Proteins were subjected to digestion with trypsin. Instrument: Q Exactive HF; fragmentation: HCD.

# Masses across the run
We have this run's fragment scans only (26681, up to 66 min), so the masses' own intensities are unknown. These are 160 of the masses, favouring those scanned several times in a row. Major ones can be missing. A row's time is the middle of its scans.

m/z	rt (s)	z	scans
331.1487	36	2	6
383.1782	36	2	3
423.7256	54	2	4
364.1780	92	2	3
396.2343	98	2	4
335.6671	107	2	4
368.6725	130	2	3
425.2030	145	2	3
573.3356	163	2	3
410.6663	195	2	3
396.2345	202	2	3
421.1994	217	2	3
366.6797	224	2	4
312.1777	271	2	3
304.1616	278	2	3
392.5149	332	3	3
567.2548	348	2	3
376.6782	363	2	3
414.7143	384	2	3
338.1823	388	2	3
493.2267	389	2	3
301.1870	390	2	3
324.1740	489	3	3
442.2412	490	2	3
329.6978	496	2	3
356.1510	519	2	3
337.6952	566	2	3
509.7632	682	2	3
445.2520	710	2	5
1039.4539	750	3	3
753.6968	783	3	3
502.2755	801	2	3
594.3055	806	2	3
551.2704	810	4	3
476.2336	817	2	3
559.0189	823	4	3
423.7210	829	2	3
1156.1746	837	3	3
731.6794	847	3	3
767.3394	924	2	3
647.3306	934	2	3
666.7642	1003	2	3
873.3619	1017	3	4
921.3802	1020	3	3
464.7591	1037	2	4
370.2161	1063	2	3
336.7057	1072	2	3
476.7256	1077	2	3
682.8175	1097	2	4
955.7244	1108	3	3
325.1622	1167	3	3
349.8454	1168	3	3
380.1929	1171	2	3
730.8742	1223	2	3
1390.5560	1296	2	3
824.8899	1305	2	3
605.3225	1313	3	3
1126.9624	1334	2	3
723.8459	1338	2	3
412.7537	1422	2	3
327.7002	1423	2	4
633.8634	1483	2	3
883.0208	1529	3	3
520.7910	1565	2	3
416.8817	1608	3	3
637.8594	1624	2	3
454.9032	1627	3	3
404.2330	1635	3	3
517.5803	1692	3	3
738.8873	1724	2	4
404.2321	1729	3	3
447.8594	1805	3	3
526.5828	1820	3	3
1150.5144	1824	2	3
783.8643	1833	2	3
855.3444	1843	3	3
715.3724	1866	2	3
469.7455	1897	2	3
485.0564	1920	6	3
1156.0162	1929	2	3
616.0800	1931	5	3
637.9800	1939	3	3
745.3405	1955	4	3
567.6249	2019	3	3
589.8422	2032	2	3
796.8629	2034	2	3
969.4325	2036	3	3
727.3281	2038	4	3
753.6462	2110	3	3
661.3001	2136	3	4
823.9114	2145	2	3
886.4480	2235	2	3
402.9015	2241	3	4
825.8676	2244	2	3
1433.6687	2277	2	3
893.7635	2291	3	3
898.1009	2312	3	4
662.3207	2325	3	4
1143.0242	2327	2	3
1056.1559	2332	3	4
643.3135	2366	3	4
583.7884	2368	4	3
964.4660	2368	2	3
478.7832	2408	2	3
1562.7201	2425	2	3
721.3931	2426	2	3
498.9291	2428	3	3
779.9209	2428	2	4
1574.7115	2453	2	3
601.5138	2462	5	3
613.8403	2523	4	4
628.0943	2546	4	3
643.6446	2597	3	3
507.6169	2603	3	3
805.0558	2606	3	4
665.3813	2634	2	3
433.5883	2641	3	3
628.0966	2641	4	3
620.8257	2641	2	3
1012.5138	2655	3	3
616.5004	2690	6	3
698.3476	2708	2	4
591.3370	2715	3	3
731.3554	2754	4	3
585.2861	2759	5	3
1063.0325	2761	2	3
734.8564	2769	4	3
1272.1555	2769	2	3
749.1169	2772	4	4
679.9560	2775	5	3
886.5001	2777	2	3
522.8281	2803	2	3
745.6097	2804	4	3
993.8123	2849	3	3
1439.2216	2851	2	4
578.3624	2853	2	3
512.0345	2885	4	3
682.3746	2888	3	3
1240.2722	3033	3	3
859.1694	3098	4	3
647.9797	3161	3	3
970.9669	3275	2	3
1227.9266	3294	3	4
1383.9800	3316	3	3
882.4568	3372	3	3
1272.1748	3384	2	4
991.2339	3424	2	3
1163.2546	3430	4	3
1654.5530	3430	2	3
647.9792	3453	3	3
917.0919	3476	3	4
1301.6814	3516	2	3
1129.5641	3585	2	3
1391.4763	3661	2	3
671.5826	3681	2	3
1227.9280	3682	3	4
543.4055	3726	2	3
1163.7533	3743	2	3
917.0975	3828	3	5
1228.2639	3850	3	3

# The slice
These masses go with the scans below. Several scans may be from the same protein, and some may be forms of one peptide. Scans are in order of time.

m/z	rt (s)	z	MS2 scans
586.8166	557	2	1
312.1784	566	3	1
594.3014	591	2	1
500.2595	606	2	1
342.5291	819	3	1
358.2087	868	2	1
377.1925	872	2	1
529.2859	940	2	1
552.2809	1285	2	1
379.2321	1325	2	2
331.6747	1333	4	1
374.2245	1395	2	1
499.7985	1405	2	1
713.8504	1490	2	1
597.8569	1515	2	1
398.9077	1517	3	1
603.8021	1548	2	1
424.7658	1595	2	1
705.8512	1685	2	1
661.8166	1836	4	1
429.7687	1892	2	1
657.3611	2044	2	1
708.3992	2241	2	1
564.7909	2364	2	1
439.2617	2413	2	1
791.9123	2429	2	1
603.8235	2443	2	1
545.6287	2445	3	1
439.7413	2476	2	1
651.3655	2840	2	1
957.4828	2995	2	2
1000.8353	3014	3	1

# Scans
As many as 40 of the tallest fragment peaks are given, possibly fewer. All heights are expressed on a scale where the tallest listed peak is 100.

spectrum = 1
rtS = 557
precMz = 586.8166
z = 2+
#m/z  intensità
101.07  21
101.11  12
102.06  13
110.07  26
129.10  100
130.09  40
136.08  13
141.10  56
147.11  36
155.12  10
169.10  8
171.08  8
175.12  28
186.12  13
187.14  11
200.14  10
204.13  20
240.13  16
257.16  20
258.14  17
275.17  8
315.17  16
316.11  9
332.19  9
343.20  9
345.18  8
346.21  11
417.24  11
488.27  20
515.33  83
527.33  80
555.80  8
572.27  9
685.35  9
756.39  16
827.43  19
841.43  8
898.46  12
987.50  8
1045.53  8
Interpreted peaks: 147.11 -> y1 | 275.17 -> y2 | 346.21 -> y3 | 417.24 -> y4 | 987.50 -> y10 | 257.16 -> b2 | 572.27 -> b5 | 685.35 -> b6 | 756.39 -> b7 | 827.43 -> b8 | 898.46 -> b9 | 129.10 -> y1-H2O | 130.09 -> y1-NH3 | 258.14 -> y2-NH3 | 240.13 -> b2-NH3 | 316.11 -> internal ADE | 101.07 -> imm(Q) | 101.11 -> imm(K) | 102.06 -> imm(E)
Match: K[Carbamidomethyl]ADEALAAAQK, 55%; or [Carbamidomethyl]-KADEALAAAQK, 10%; or KADE[Carbamidomethyl]ALAAAQK, 5%; or none of these, 30%
Same sequence; the site is what is uncertain.

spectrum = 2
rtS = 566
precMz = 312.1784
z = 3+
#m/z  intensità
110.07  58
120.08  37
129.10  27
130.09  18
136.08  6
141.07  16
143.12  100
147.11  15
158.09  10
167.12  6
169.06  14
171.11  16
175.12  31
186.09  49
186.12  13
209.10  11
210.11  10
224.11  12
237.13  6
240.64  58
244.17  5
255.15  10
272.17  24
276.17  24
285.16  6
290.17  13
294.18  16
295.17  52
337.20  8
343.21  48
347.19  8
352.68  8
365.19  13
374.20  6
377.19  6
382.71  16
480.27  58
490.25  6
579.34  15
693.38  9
Interpreted peaks: 175.12 -> y1 | 272.17 -> y2 | 343.21 -> y3 | 480.27 -> y4 | 240.64 -> y4^2+ | 579.34 -> y5 | 290.17 -> y5^2+ | 693.38 -> y6 | 347.19 -> y6^2+ | 382.71 -> y7^2+ | 171.11 -> b2 | 158.09 -> y1-NH3 | 255.15 -> y2-NH3 | 374.20 -> y7-NH3^2+ | 143.12 -> a2 | 186.09 -> internal AN | 209.10 -> internal HA | 237.13 -> internal VH | 285.16 -> internal VAN | 110.07 -> imm(H)
Match: AVANVHAPR, 99%

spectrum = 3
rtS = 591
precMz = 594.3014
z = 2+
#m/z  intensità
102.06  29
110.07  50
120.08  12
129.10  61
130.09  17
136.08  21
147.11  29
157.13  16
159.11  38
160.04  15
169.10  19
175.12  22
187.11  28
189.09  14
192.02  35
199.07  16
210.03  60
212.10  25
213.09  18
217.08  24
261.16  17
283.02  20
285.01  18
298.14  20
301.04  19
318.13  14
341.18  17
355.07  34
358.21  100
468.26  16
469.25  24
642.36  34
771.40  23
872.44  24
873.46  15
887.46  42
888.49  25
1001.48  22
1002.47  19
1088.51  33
Interpreted peaks: 147.11 -> y1 | 261.16 -> y2 | 358.21 -> y3 | 642.36 -> y6 | 771.40 -> y7 | 872.44 -> y8 | 1001.48 -> y9 | 1088.51 -> y10 | 187.11 -> b2 | 129.10 -> y1-H2O | 130.09 -> y1-NH3 | 341.18 -> y3-NH3 | 468.26 -> y4-H2O | 469.25 -> y4-NH3 | 169.10 -> b2-H2O | 298.14 -> b3-H2O | 159.11 -> a2 | 189.09 -> internal SE-CO | 199.07 -> internal SE-H2O | 212.10 -> internal PN | 217.08 -> internal SE | 318.13 -> internal SET | 102.06 -> imm(E)
Match: VSETEGVQPNK, 99%

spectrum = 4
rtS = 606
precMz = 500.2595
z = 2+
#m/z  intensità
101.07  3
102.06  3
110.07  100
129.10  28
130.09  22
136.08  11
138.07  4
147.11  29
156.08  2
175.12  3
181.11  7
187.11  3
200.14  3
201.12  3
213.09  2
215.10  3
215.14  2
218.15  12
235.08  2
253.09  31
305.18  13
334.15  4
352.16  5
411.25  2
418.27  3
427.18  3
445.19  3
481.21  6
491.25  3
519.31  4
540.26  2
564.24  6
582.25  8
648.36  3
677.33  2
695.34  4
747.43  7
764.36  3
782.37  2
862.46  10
Interpreted peaks: 147.11 -> y1 | 218.15 -> y2 | 305.18 -> y3 | 418.27 -> y4 | 519.31 -> y5 | 648.36 -> y6 | 747.43 -> y7 | 862.46 -> y8 | 253.09 -> b2 | 352.16 -> b3 | 481.21 -> b4 | 582.25 -> b5 | 695.34 -> b6 | 782.37 -> b7 | 129.10 -> y1-H2O | 130.09 -> y1-NH3 | 200.14 -> y2-H2O | 201.12 -> y2-NH3 | 235.08 -> b2-H2O | 334.15 -> b3-H2O | 564.24 -> b5-H2O | 677.33 -> b6-H2O | 764.36 -> b7-H2O | 491.25 -> p-H2O^2+ | 187.11 -> internal DV-CO | 215.10 -> internal DV | 215.14 -> internal TL | 445.19 -> internal DVET | 102.06 -> imm(E) | 110.07 -> imm(H)
Match: HDVETLSAK, 99%

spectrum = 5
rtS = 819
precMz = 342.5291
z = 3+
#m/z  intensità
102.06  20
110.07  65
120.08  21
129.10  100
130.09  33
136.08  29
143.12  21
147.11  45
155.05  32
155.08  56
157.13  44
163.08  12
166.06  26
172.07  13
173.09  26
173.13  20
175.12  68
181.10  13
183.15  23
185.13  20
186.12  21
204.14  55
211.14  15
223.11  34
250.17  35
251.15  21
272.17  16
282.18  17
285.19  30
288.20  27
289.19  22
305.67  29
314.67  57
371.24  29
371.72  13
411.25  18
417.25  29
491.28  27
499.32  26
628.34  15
Interpreted peaks: 147.11 -> y1 | 204.14 -> y2 | 491.28 -> y5 | 628.34 -> y6 | 314.67 -> y6^2+ | 172.07 -> b2 | 129.10 -> y1-H2O | 130.09 -> y1-NH3 | 186.12 -> y2-H2O | 285.19 -> y3-H2O | 305.67 -> y6-H2O^2+ | 155.05 -> b2-NH3 | 110.07 -> imm(H)
Match: NGIIHTSVGK, 99%

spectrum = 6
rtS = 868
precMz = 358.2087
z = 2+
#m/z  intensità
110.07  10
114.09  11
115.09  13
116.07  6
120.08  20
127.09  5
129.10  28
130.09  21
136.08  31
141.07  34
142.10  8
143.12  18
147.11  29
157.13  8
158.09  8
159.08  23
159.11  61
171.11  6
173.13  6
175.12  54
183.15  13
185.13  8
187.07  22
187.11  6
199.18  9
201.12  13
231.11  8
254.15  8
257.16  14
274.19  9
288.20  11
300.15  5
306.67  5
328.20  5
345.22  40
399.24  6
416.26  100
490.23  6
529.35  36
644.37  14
Interpreted peaks: 175.12 -> y1 | 288.20 -> y2 | 345.22 -> y3 | 416.26 -> y4 | 529.35 -> y5 | 644.37 -> y6 | 187.07 -> b2 | 300.15 -> b3 | 158.09 -> y1-NH3 | 328.20 -> y3-NH3 | 399.24 -> y4-NH3 | 159.08 -> a2 | 143.12 -> internal GL-CO | 157.13 -> internal LA-CO | 171.11 -> internal GL | 185.13 -> internal LA
Match: ADLAGLR, 95%; or ADLAGIR, 5%
I/L variants: identical fragment masses.

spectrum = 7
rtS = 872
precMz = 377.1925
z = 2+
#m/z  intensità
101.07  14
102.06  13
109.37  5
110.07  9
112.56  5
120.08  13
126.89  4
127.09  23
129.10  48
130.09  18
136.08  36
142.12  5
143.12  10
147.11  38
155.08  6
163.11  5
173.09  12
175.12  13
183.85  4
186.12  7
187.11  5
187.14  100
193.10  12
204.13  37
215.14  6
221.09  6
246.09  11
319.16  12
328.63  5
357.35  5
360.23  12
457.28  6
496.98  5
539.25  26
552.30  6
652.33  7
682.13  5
Interpreted peaks: 147.11 -> y1 | 204.13 -> y2 | 319.16 -> y3 | 539.25 -> y5 | 652.33 -> y6 | 215.14 -> b2 | 129.10 -> y1-H2O | 130.09 -> y1-NH3 | 186.12 -> y2-H2O | 187.11 -> y2-NH3 | 187.14 -> a2 | 193.10 -> internal GY-CO | 221.09 -> internal GY | 136.08 -> imm(Y)
Match: TLGYDGK, 99%

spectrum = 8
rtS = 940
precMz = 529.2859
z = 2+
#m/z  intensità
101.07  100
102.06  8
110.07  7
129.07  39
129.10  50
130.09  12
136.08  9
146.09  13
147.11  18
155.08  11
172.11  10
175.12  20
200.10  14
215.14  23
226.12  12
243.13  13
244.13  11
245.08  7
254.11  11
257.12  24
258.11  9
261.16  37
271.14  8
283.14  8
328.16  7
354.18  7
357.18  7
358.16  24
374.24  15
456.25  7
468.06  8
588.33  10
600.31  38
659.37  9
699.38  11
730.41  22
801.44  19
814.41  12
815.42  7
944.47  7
Interpreted peaks: 147.11 -> y1 | 261.16 -> y2 | 374.24 -> y3 | 588.33 -> y5 | 659.37 -> y6 | 730.41 -> y7 | 801.44 -> y8 | 129.07 -> b2 | 257.12 -> b3 | 328.16 -> b4 | 129.10 -> y1-H2O | 130.09 -> y1-NH3 | 244.13 -> y2-NH3 | 456.25 -> y9-H2O^2+ | 101.07 -> a2 | 172.11 -> internal AQ-CO | 200.10 -> internal AQ | 258.11 -> internal AAD | 271.14 -> internal AQA | 357.18 -> internal AADV
Match: GAQAAADVINK, 99%

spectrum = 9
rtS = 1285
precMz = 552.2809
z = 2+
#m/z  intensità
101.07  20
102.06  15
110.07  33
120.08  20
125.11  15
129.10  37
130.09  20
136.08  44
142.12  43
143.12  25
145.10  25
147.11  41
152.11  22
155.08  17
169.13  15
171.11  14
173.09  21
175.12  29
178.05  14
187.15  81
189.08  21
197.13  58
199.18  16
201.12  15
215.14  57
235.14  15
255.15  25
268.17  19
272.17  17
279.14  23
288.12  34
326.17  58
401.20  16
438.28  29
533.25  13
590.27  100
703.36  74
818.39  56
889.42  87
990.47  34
Interpreted peaks: 175.12 -> y1 | 272.17 -> y2 | 533.25 -> y4 | 590.27 -> y5 | 703.36 -> y6 | 818.39 -> y7 | 889.42 -> y8 | 990.47 -> y9 | 215.14 -> b2 | 401.20 -> b4 | 255.15 -> y2-NH3 | 197.13 -> b2-H2O | 268.17 -> b3-H2O | 187.15 -> a2 | 143.12 -> internal IG-CO | 145.10 -> internal TA-CO | 155.08 -> internal TA-H2O | 171.11 -> internal IG | 173.09 -> internal TA | 288.12 -> internal TAD
Match: LTADIGC[Carbamidomethyl]TPR, 99%

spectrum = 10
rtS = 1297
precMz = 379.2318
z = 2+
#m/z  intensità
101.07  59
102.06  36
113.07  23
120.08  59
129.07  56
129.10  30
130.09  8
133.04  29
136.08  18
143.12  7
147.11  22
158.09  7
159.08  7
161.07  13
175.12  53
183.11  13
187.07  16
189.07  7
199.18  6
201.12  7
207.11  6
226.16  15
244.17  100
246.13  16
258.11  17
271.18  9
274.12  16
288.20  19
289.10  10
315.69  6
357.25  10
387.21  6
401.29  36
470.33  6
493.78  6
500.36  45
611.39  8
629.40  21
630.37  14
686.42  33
Interpreted peaks: 175.12 -> y1 | 288.20 -> y2 | 401.29 -> y3 | 500.36 -> y4 | 629.40 -> y5 | 686.42 -> y6 | 129.07 -> b2 | 258.11 -> b3 | 158.09 -> y1-NH3 | 271.18 -> y2-NH3 | 611.39 -> y5-H2O | 101.07 -> a2 | 159.08 -> internal GE-CO | 187.07 -> internal GE | 102.06 -> imm(E)
Match: AGEVLLR, 50%; or AGEVLIR, 50%
I/L variants: identical fragment masses.
Likely interfering peptide: GAC[Carbamidomethyl]LLPK/2 at m/z 379.71, with 147.11 -> y1 | 244.17 -> y2 | 289.10 -> b3 | 357.25 -> y3 | 470.33 -> y4 | 630.37 -> y5

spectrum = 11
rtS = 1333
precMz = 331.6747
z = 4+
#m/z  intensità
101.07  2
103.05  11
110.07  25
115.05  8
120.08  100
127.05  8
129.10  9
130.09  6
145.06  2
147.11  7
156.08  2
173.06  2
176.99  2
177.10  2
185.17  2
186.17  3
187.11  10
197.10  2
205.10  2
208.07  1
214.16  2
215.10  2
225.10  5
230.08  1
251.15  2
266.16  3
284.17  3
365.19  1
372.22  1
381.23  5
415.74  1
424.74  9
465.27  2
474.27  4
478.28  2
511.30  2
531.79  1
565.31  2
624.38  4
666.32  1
Interpreted peaks: 147.11 -> y1 | 284.17 -> y2 | 511.30 -> y4 | 624.38 -> y5 | 381.23 -> y6^2+ | 424.74 -> y7^2+ | 474.27 -> y8^2+ | 531.79 -> y9^2+ | 205.10 -> b2 | 129.10 -> y1-H2O | 130.09 -> y1-NH3 | 266.16 -> y2-H2O | 415.74 -> y7-H2O^2+ | 465.27 -> y8-H2O^2+ | 177.10 -> a2 | 115.05 -> internal GG | 145.06 -> internal GD-CO | 173.06 -> internal GD | 187.11 -> internal VS | 197.10 -> internal SH-CO | 215.10 -> internal DV | 225.10 -> internal SH | 230.08 -> internal GGD | 251.15 -> internal HL | 365.19 -> internal HLN | 478.28 -> internal HLNL | 110.07 -> imm(H) | 120.08 -> imm(F)
Match: FGGDVSHLNLHK, 99%

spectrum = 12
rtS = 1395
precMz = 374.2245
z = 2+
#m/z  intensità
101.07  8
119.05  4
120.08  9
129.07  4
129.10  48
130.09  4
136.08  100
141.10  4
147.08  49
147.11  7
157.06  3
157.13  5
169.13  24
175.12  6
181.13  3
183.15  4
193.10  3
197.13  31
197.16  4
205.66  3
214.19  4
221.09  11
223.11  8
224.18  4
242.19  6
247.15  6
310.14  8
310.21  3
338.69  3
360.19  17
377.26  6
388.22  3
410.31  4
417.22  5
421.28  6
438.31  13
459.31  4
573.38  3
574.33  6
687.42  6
Interpreted peaks: 147.08 -> y2 | 310.14 -> y3 | 242.19 -> b2 | 438.31 -> b4 | 129.07 -> y2-H2O | 224.18 -> b2-H2O | 421.28 -> b4-NH3 | 214.19 -> a2 | 410.31 -> a4 | 169.13 -> internal PV-CO | 193.10 -> internal YG-CO | 197.13 -> internal PV | 221.09 -> internal YG | 310.21 -> internal LPV | 360.19 -> internal PVY | 417.22 -> internal PVYG | 136.08 -> imm(Y)
Match: KLPVYGA, 90%

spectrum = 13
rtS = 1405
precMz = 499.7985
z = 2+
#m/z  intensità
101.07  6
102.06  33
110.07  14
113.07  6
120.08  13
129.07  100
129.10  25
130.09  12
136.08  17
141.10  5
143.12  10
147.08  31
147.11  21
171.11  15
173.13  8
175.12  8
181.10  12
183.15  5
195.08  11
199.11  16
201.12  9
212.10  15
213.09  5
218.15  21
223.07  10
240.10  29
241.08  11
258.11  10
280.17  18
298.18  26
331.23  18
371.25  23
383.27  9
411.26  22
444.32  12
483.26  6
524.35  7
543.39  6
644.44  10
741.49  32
Interpreted peaks: 147.11 -> y1 | 218.15 -> y2 | 331.23 -> y3 | 444.32 -> y4 | 543.39 -> y5 | 644.44 -> y6 | 741.49 -> y7 | 371.25 -> y7^2+ | 258.11 -> b2 | 129.10 -> y1-H2O | 130.09 -> y1-NH3 | 201.12 -> y2-NH3 | 240.10 -> b2-H2O | 241.08 -> b2-NH3 | 102.06 -> a1 | 280.17 -> internal PTV-H2O | 298.18 -> internal PTV | 411.26 -> internal PTVI | 524.35 -> internal PTVIL | 101.07 -> imm(Q)
Match: EQPTVILAK, 99%

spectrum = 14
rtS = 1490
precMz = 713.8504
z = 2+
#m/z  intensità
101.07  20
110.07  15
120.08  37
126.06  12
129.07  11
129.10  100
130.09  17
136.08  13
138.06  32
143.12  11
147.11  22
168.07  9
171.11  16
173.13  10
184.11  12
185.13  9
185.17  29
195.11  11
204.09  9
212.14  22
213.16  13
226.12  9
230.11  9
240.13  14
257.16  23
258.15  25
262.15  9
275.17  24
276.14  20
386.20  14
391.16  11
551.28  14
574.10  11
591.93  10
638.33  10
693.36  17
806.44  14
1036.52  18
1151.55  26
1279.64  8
Interpreted peaks: 147.11 -> y1 | 275.17 -> y2 | 551.28 -> y4 | 693.36 -> y6 | 806.44 -> y7 | 1036.52 -> y9 | 1151.55 -> y10 | 1279.64 -> y11 | 276.14 -> b2 | 391.16 -> b3 | 129.10 -> y1-H2O | 130.09 -> y1-NH3 | 257.16 -> y2-H2O | 258.15 -> y2-NH3 | 386.20 -> y3-H2O | 212.14 -> b2-CH4SO | 101.07 -> imm(Q) | 120.08 -> imm(F)
Match: M[Oxidation]KDTELAAFEQK, 99%

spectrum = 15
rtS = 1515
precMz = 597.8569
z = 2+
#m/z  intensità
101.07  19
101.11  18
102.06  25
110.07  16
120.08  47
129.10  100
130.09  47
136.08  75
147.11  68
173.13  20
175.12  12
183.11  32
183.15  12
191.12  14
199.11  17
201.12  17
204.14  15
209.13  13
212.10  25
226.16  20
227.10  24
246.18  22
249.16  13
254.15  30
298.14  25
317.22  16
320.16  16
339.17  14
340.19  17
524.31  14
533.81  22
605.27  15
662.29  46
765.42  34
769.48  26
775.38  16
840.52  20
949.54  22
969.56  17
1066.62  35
Interpreted peaks: 147.11 -> y1 | 246.18 -> y2 | 317.22 -> y3 | 769.48 -> y7 | 840.52 -> y8 | 969.56 -> y9 | 1066.62 -> y10 | 533.81 -> y10^2+ | 226.16 -> b2 | 765.42 -> b7 | 949.54 -> b9 | 129.10 -> y1-H2O | 130.09 -> y1-NH3 | 209.13 -> b2-NH3 | 101.11 -> a1 | 298.14 -> internal PEA | 340.19 -> internal PIE | 524.31 -> internal PIEIA | 102.06 -> imm(E)
Match: KPEAPIEIAVK, 99%

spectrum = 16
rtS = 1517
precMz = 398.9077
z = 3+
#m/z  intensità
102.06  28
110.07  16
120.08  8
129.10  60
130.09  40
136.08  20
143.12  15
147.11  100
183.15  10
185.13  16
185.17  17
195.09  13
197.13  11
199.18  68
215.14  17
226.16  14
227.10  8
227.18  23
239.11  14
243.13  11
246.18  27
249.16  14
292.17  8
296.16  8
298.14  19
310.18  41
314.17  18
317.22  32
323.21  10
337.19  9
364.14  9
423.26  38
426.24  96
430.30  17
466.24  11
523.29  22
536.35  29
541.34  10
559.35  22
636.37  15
The same neutral mass as scan 15, in a different charge state and at about the same time. Shared peaks include that scan's b2, y1, y2 and y3.
Interpreted peaks: 147.11 -> y1 | 246.18 -> y2 | 317.22 -> y3 | 430.30 -> y4 | 559.35 -> y5 | 226.16 -> b2 | 426.24 -> b4 | 523.29 -> b5 | 636.37 -> b6 | 129.10 -> y1-H2O | 130.09 -> y1-NH3 | 541.34 -> y5-H2O | 337.19 -> b3-H2O | 310.18 -> b6-NH3^2+ | 185.13 -> internal IA | 215.14 -> internal IE-CO | 227.10 -> internal PE | 243.13 -> internal IE | 296.16 -> internal EIA-H2O | 298.14 -> internal PEA | 314.17 -> internal EIA | 102.06 -> imm(E)
Match: KPEAPIEIAVK, 99%

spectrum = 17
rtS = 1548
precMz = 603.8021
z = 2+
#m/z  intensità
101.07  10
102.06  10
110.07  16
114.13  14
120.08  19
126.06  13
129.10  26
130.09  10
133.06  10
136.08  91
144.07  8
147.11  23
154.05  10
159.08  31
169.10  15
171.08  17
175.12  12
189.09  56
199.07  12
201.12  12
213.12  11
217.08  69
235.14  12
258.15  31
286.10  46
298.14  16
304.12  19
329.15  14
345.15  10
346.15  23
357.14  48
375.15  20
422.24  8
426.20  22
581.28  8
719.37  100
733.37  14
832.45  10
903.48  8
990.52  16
Interpreted peaks: 147.11 -> y1 | 719.37 -> y6 | 832.45 -> y7 | 903.48 -> y8 | 990.52 -> y9 | 217.08 -> b2 | 304.12 -> b3 | 375.15 -> b4 | 129.10 -> y1-H2O | 130.09 -> y1-NH3 | 258.15 -> y2-H2O | 199.07 -> b2-H2O | 286.10 -> b3-H2O | 357.14 -> b4-H2O | 189.09 -> a2 | 159.08 -> internal SA | 169.10 -> internal PA | 101.07 -> imm(Q) | 102.06 -> imm(E) | 120.08 -> imm(F)
Match: TDSALQPAFEK, 99%

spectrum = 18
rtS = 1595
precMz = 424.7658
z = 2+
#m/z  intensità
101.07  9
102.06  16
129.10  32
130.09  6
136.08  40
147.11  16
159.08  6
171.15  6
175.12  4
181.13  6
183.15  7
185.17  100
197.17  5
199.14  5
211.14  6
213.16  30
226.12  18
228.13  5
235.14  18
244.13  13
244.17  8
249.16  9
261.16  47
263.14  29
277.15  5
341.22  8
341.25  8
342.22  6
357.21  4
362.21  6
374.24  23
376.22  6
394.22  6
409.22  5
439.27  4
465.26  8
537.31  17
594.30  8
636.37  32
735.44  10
Interpreted peaks: 147.11 -> y1 | 261.16 -> y2 | 374.24 -> y3 | 537.31 -> y4 | 636.37 -> y5 | 735.44 -> y6 | 213.16 -> b2 | 129.10 -> y1-H2O | 130.09 -> y1-NH3 | 244.13 -> y2-NH3 | 357.21 -> y3-NH3 | 185.17 -> a2 | 171.15 -> internal VV-CO | 199.14 -> internal VV | 228.13 -> internal LN | 235.14 -> internal VY-CO | 249.16 -> internal YL-CO | 263.14 -> internal VY | 277.15 -> internal YL | 362.21 -> internal VVY | 376.22 -> internal VYL | 136.08 -> imm(Y)
Match: IVVYLNK, 99%

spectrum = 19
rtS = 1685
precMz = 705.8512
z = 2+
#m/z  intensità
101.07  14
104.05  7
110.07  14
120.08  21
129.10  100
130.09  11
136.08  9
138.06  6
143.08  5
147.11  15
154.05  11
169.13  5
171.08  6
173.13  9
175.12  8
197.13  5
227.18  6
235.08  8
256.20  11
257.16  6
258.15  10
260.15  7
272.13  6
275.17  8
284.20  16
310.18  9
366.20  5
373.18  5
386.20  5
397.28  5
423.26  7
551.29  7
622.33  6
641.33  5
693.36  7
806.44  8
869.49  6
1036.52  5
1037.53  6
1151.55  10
Compared with scan 14, the neutral mass is about 16.00 Da lighter. The peaks in common include scan 14's y1, y2, y4, y6, y7, y9 and y10. Shifted by that mass: scan 14's b2 to 260.15.
Interpreted peaks: 147.11 -> y1 | 275.17 -> y2 | 551.29 -> y4 | 622.33 -> y5 | 693.36 -> y6 | 806.44 -> y7 | 1036.52 -> y9 | 1151.55 -> y10 | 260.15 -> b2 | 129.10 -> y1-H2O | 130.09 -> y1-NH3 | 257.16 -> y2-H2O | 258.15 -> y2-NH3 | 386.20 -> y3-H2O | 101.07 -> imm(Q) | 104.05 -> imm(M) | 120.08 -> imm(F) | 1037.53 -> y9 13C
Match: MKDTELAAFEQK, 99%

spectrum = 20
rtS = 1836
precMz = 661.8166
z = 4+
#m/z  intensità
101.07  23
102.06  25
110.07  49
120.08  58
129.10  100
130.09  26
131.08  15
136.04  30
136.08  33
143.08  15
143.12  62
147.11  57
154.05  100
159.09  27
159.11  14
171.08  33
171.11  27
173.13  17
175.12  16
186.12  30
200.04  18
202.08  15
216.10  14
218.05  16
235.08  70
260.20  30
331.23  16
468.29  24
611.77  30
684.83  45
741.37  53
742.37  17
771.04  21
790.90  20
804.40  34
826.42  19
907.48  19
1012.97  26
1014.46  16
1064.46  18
Interpreted peaks: 147.11 -> y1 | 260.20 -> y2 | 331.23 -> y3 | 468.29 -> y4 | 684.83 -> y12^2+ | 741.37 -> y13^2+ | 790.90 -> y14^2+ | 826.42 -> y15^2+ | 1012.97 -> y18^2+ | 771.04 -> y21^3+ | 235.08 -> b2 | 1064.46 -> b10 | 129.10 -> y1-H2O | 130.09 -> y1-NH3 | 907.48 -> y8-H2O | 171.08 -> b2-CH4SO | 102.06 -> imm(E) | 110.07 -> imm(H)
Match: SM[Oxidation]VTGKDEEAVLNEAERGEDHALK, 90%

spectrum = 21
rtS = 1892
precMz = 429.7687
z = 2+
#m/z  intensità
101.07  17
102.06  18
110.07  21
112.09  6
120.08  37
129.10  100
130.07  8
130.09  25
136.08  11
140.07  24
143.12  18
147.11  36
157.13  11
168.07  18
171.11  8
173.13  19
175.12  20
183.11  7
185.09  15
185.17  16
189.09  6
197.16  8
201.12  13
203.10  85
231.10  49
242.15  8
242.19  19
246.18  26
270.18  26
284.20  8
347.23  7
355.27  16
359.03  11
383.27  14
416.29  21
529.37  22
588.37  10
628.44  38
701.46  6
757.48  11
Interpreted peaks: 147.11 -> y1 | 246.18 -> y2 | 416.29 -> y4 | 529.37 -> y5 | 628.44 -> y6 | 757.48 -> y7 | 231.10 -> b2 | 129.10 -> y1-H2O | 130.09 -> y1-NH3 | 203.10 -> a2 | 270.18 -> internal VLG | 284.20 -> internal LGL | 383.27 -> internal VLGL | 102.06 -> imm(E)
Match: TEVLGLVK, 99%

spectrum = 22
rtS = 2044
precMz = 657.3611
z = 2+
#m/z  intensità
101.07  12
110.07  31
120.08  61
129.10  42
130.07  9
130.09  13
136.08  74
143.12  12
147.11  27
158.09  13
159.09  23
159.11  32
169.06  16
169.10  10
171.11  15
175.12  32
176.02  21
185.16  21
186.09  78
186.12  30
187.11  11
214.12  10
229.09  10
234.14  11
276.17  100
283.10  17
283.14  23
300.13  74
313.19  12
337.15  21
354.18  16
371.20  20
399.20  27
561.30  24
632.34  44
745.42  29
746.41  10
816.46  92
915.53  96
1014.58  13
Interpreted peaks: 175.12 -> y1 | 276.17 -> y2 | 561.30 -> y5 | 632.34 -> y6 | 745.42 -> y7 | 816.46 -> y8 | 915.53 -> y9 | 186.09 -> b2 | 300.13 -> b3 | 399.20 -> b4 | 169.06 -> b2-NH3 | 283.10 -> b3-NH3 | 158.09 -> a2 | 143.12 -> internal VA-CO | 171.11 -> internal VA | 186.12 -> internal NV-CO | 214.12 -> internal NV | 229.09 -> internal NN | 313.19 -> internal NVV
Match: ANNVVAIAGIDTR, 99%

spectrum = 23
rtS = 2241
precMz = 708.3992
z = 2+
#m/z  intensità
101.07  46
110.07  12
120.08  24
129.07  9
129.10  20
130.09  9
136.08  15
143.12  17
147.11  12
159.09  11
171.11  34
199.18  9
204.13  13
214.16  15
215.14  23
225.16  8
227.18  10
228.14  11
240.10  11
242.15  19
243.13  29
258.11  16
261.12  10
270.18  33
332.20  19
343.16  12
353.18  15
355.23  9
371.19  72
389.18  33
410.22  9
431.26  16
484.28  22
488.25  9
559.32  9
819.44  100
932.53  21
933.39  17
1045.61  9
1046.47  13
Interpreted peaks: 147.11 -> y1 | 332.20 -> y3 | 431.26 -> y4 | 559.32 -> y5 | 819.44 -> y7 | 410.22 -> y7^2+ | 932.53 -> y8 | 1045.61 -> y9 | 243.13 -> b2 | 371.19 -> b3 | 484.28 -> b4 | 129.10 -> y1-H2O | 130.09 -> y1-NH3 | 353.18 -> b3-H2O | 215.14 -> a2 | 199.18 -> internal LL-CO | 214.16 -> internal QL-CO | 227.18 -> internal LL | 228.14 -> internal QV | 240.10 -> internal EQ-H2O | 242.15 -> internal QL | 258.11 -> internal EQ | 261.12 -> internal PY | 355.23 -> internal QLL | 389.18 -> internal PYQ | 488.25 -> internal PYQV | 101.07 -> imm(Q) | 136.08 -> imm(Y)
Match: IEQLLPYQVNAK, 99%

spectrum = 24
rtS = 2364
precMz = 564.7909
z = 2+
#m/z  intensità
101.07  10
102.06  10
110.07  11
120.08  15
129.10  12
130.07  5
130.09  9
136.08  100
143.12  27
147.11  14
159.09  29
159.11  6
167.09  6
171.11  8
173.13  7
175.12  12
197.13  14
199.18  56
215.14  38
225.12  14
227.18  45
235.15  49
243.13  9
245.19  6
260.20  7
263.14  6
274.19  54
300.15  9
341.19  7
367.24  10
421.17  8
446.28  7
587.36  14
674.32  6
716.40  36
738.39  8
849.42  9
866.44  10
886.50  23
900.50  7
Interpreted peaks: 147.11 -> y1 | 260.20 -> y2 | 446.28 -> y3 | 738.39 -> y5 | 866.44 -> y6 | 263.14 -> b2 | 129.10 -> y1-H2O | 130.09 -> y1-NH3 | 849.42 -> y6-NH3 | 235.15 -> a2 | 421.17 -> internal QYE | 101.07 -> imm(Q) | 102.06 -> imm(E) | 136.08 -> imm(Y) | 159.09 -> imm(W)
Match: YVQYEWLK, 99%

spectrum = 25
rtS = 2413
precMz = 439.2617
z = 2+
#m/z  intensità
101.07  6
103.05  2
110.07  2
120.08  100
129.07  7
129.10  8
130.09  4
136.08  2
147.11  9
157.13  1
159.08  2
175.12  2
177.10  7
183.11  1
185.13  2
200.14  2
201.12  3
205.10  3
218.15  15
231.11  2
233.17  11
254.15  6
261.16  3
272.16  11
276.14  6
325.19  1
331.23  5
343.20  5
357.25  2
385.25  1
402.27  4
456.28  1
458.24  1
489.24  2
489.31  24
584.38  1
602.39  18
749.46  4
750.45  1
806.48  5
Interpreted peaks: 147.11 -> y1 | 218.15 -> y2 | 331.23 -> y3 | 402.27 -> y4 | 489.31 -> y5 | 602.39 -> y6 | 749.46 -> y7 | 806.48 -> y8 | 129.07 -> b2 | 276.14 -> b3 | 129.10 -> y1-H2O | 130.09 -> y1-NH3 | 200.14 -> y2-H2O | 201.12 -> y2-NH3 | 385.25 -> y4-NH3 | 584.38 -> y6-H2O | 458.24 -> b5-H2O | 101.07 -> a2 | 157.13 -> internal AL-CO | 159.08 -> internal SA | 177.10 -> internal GF-CO | 185.13 -> internal AL | 205.10 -> internal GF | 233.17 -> internal FL-CO | 254.15 -> internal LSA-H2O | 261.16 -> internal FL | 272.16 -> internal LSA | 343.20 -> internal SALA | 120.08 -> imm(F)
Match: AGFLSALAK, 99%

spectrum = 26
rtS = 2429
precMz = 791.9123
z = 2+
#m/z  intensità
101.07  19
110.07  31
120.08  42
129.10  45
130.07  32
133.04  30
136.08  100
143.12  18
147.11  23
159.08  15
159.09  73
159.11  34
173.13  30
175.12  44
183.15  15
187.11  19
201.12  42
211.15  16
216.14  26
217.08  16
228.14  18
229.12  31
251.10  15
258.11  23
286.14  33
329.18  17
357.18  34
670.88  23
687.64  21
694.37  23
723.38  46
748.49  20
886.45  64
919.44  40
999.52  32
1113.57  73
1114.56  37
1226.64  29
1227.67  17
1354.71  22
Interpreted peaks: no assignments
Match: no peptide assigned

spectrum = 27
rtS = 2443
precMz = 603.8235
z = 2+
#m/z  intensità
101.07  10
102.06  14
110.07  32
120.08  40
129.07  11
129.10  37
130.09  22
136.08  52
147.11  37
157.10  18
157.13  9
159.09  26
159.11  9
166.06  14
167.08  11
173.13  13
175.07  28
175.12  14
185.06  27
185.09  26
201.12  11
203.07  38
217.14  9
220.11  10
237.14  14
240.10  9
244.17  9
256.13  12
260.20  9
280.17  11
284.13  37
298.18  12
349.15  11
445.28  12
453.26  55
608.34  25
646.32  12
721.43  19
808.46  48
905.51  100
Interpreted peaks: 147.11 -> y1 | 260.20 -> y2 | 445.28 -> y4 | 608.34 -> y5 | 721.43 -> y6 | 808.46 -> y7 | 905.51 -> y8 | 453.26 -> y8^2+ | 203.07 -> b2 | 129.10 -> y1-H2O | 130.09 -> y1-NH3 | 185.06 -> b2-H2O | 284.13 -> b3-H2O | 175.07 -> a2 | 157.10 -> internal PS-CO | 167.08 -> internal PS-H2O | 173.13 -> internal SI-CO | 185.09 -> internal PS | 201.12 -> internal SI | 280.17 -> internal PSI-H2O | 298.18 -> internal PSI | 349.15 -> internal YNA | 646.32 -> internal PSIYNA | 136.08 -> imm(Y)
Match: DSVPSIYNALK, 99%

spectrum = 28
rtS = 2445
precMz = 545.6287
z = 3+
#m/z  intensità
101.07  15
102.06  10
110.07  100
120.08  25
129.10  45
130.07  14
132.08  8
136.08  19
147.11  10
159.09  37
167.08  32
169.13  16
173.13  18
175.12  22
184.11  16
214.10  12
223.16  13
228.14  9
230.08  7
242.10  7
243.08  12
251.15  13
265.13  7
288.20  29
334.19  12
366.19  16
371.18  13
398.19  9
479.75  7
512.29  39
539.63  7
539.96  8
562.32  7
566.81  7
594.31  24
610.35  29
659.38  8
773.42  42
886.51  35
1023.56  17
Interpreted peaks: 175.12 -> y1 | 288.20 -> y2 | 659.38 -> y5 | 773.42 -> y6 | 886.51 -> y7 | 1023.56 -> y8 | 512.29 -> y8^2+ | 610.35 -> y10^2+ | 242.10 -> b2-H2O | 243.08 -> b2-NH3 | 398.19 -> b4-H2O | 594.31 -> b6-H2O | 366.19 -> b7-H2O^2+ | 479.75 -> b9-H2O^2+ | 101.07 -> a1 | 539.63 -> p-H2O^3+ | 223.16 -> internal HI-CO | 228.14 -> internal IN | 251.15 -> internal HI | 334.19 -> internal PVH | 102.06 -> imm(E) | 110.07 -> imm(H) | 539.96 -> p-H2O^3+ 13C
Match: QMGVPVHINIEEIR, 99%

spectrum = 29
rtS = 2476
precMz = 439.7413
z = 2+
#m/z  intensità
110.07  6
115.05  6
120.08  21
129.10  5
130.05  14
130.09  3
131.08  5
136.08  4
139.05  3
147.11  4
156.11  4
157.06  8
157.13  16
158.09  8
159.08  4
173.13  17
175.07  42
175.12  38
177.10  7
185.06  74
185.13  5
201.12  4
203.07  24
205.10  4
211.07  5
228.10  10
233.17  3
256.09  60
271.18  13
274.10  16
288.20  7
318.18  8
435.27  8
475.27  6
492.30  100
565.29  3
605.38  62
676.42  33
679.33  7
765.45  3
Interpreted peaks: 175.12 -> y1 | 288.20 -> y2 | 435.27 -> y3 | 492.30 -> y4 | 605.38 -> y5 | 159.08 -> b2 | 274.10 -> b3 | 158.09 -> y1-NH3 | 271.18 -> y2-NH3 | 475.27 -> y4-NH3 | 256.09 -> b3-H2O | 131.08 -> a2 | 177.10 -> internal GF-CO | 205.10 -> internal GF | 318.18 -> internal LGF | 120.08 -> imm(F)
Match: TGDLGFIR, 99%

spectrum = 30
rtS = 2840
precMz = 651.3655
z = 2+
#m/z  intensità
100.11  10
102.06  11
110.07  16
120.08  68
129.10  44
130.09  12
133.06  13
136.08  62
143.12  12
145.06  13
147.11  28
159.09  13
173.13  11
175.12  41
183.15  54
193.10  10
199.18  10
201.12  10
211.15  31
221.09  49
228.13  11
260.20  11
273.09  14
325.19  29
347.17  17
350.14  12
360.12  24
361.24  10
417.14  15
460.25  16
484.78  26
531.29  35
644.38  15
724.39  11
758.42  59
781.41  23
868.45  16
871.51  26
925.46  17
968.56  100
Interpreted peaks: 175.12 -> y1 | 347.17 -> y3 | 460.25 -> y4 | 531.29 -> y5 | 644.38 -> y6 | 758.42 -> y7 | 871.51 -> y8 | 968.56 -> y9 | 484.78 -> y9^2+ | 221.09 -> b2 | 193.10 -> a2 | 183.15 -> internal LP-CO | 211.15 -> internal LP | 228.13 -> internal LN | 325.19 -> internal PLN | 136.08 -> imm(Y)
Match: YGLPLNLAIGDR, 99%

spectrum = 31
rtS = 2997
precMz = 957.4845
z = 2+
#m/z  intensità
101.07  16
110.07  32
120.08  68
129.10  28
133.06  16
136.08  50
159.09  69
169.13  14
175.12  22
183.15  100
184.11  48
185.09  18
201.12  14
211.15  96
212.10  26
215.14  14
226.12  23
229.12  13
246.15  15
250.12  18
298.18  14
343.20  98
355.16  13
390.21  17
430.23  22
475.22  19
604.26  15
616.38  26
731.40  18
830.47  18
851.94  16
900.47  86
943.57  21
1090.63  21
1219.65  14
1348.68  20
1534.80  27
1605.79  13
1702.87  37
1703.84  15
Interpreted peaks: 175.12 -> y1 | 390.21 -> y3 | 616.38 -> y5 | 731.40 -> y6 | 830.47 -> y7 | 943.57 -> y8 | 1090.63 -> y9 | 1219.65 -> y10 | 1348.68 -> y11 | 1534.80 -> y13 | 1605.79 -> y14 | 1702.87 -> y15 | 851.94 -> y15^2+ | 900.47 -> y16^2+ | 212.10 -> b2 | 184.11 -> a2 | 201.12 -> internal DL-CO | 215.14 -> internal IT | 226.12 -> internal PAG | 229.12 -> internal DL | 355.16 -> internal PAGE | 120.08 -> imm(F)
Match: NPPAGEEEFLVDLITNR, 99%

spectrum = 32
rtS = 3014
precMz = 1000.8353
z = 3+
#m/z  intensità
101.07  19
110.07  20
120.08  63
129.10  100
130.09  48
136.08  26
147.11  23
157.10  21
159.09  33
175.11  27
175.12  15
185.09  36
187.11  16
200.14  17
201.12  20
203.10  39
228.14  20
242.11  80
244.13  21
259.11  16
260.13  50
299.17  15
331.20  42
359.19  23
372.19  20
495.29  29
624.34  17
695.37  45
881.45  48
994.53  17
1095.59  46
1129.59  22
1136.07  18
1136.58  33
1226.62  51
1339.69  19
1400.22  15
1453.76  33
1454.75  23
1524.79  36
Interpreted peaks: 147.11 -> y1 | 495.29 -> y4 | 624.34 -> y5 | 695.37 -> y6 | 881.45 -> y7 | 994.53 -> y8 | 1095.59 -> y9 | 1226.62 -> y10 | 1339.69 -> y11 | 1453.76 -> y12 | 1524.79 -> y13 | 1136.07 -> y21^2+ | 203.10 -> b2 | 260.13 -> b3 | 359.19 -> b4 | 129.10 -> y1-H2O | 130.09 -> y1-NH3 | 185.09 -> b2-H2O | 242.11 -> b3-H2O | 175.11 -> a2 | 331.20 -> a4 | 157.10 -> internal GV | 187.11 -> internal VS | 200.14 -> internal NL-CO | 201.12 -> internal LS | 228.14 -> internal NL | 244.13 -> internal GVS | 259.11 -> internal SGN | 299.17 -> internal LAN | 372.19 -> internal SGNL | 136.08 -> imm(Y) | 159.09 -> imm(W) | 1136.58 -> y21^2+ 13C
Match: TTGVSGNLSSVGSDTLANLMTLWAEGYKK, 99%

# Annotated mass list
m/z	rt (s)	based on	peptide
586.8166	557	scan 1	K[Carbamidomethyl]ADEALAAAQK (uncertain)
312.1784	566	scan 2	AVANVHAPR
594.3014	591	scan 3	VSETEGVQPNK
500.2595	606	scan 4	HDVETLSAK
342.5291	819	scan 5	NGIIHTSVGK
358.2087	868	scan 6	ADLAGLR
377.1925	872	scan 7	TLGYDGK
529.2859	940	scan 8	GAQAAADVINK
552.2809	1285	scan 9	LTADIGC[Carbamidomethyl]TPR
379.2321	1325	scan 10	AGEVLLR (I or L uncertain)
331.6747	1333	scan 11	FGGDVSHLNLHK
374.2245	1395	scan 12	KLPVYGA
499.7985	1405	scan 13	EQPTVILAK
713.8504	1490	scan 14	M[Oxidation]KDTELAAFEQK
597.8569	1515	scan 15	KPEAPIEIAVK
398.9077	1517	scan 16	KPEAPIEIAVK
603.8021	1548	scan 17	TDSALQPAFEK
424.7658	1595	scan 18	IVVYLNK
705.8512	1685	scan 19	MKDTELAAFEQK
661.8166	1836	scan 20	SM[Oxidation]VTGKDEEAVLNEAERGEDHALK
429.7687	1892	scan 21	TEVLGLVK
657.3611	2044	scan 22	ANNVVAIAGIDTR
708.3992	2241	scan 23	IEQLLPYQVNAK
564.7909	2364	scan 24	YVQYEWLK
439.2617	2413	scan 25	AGFLSALAK
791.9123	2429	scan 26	unknown
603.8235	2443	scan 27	DSVPSIYNALK
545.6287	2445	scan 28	QMGVPVHINIEEIR
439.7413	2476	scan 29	TGDLGFIR
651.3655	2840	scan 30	YGLPLNLAIGDR
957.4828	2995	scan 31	NPPAGEEEFLVDLITNR
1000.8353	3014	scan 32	TTGVSGNLSSVGSDTLANLMTLWAEGYKK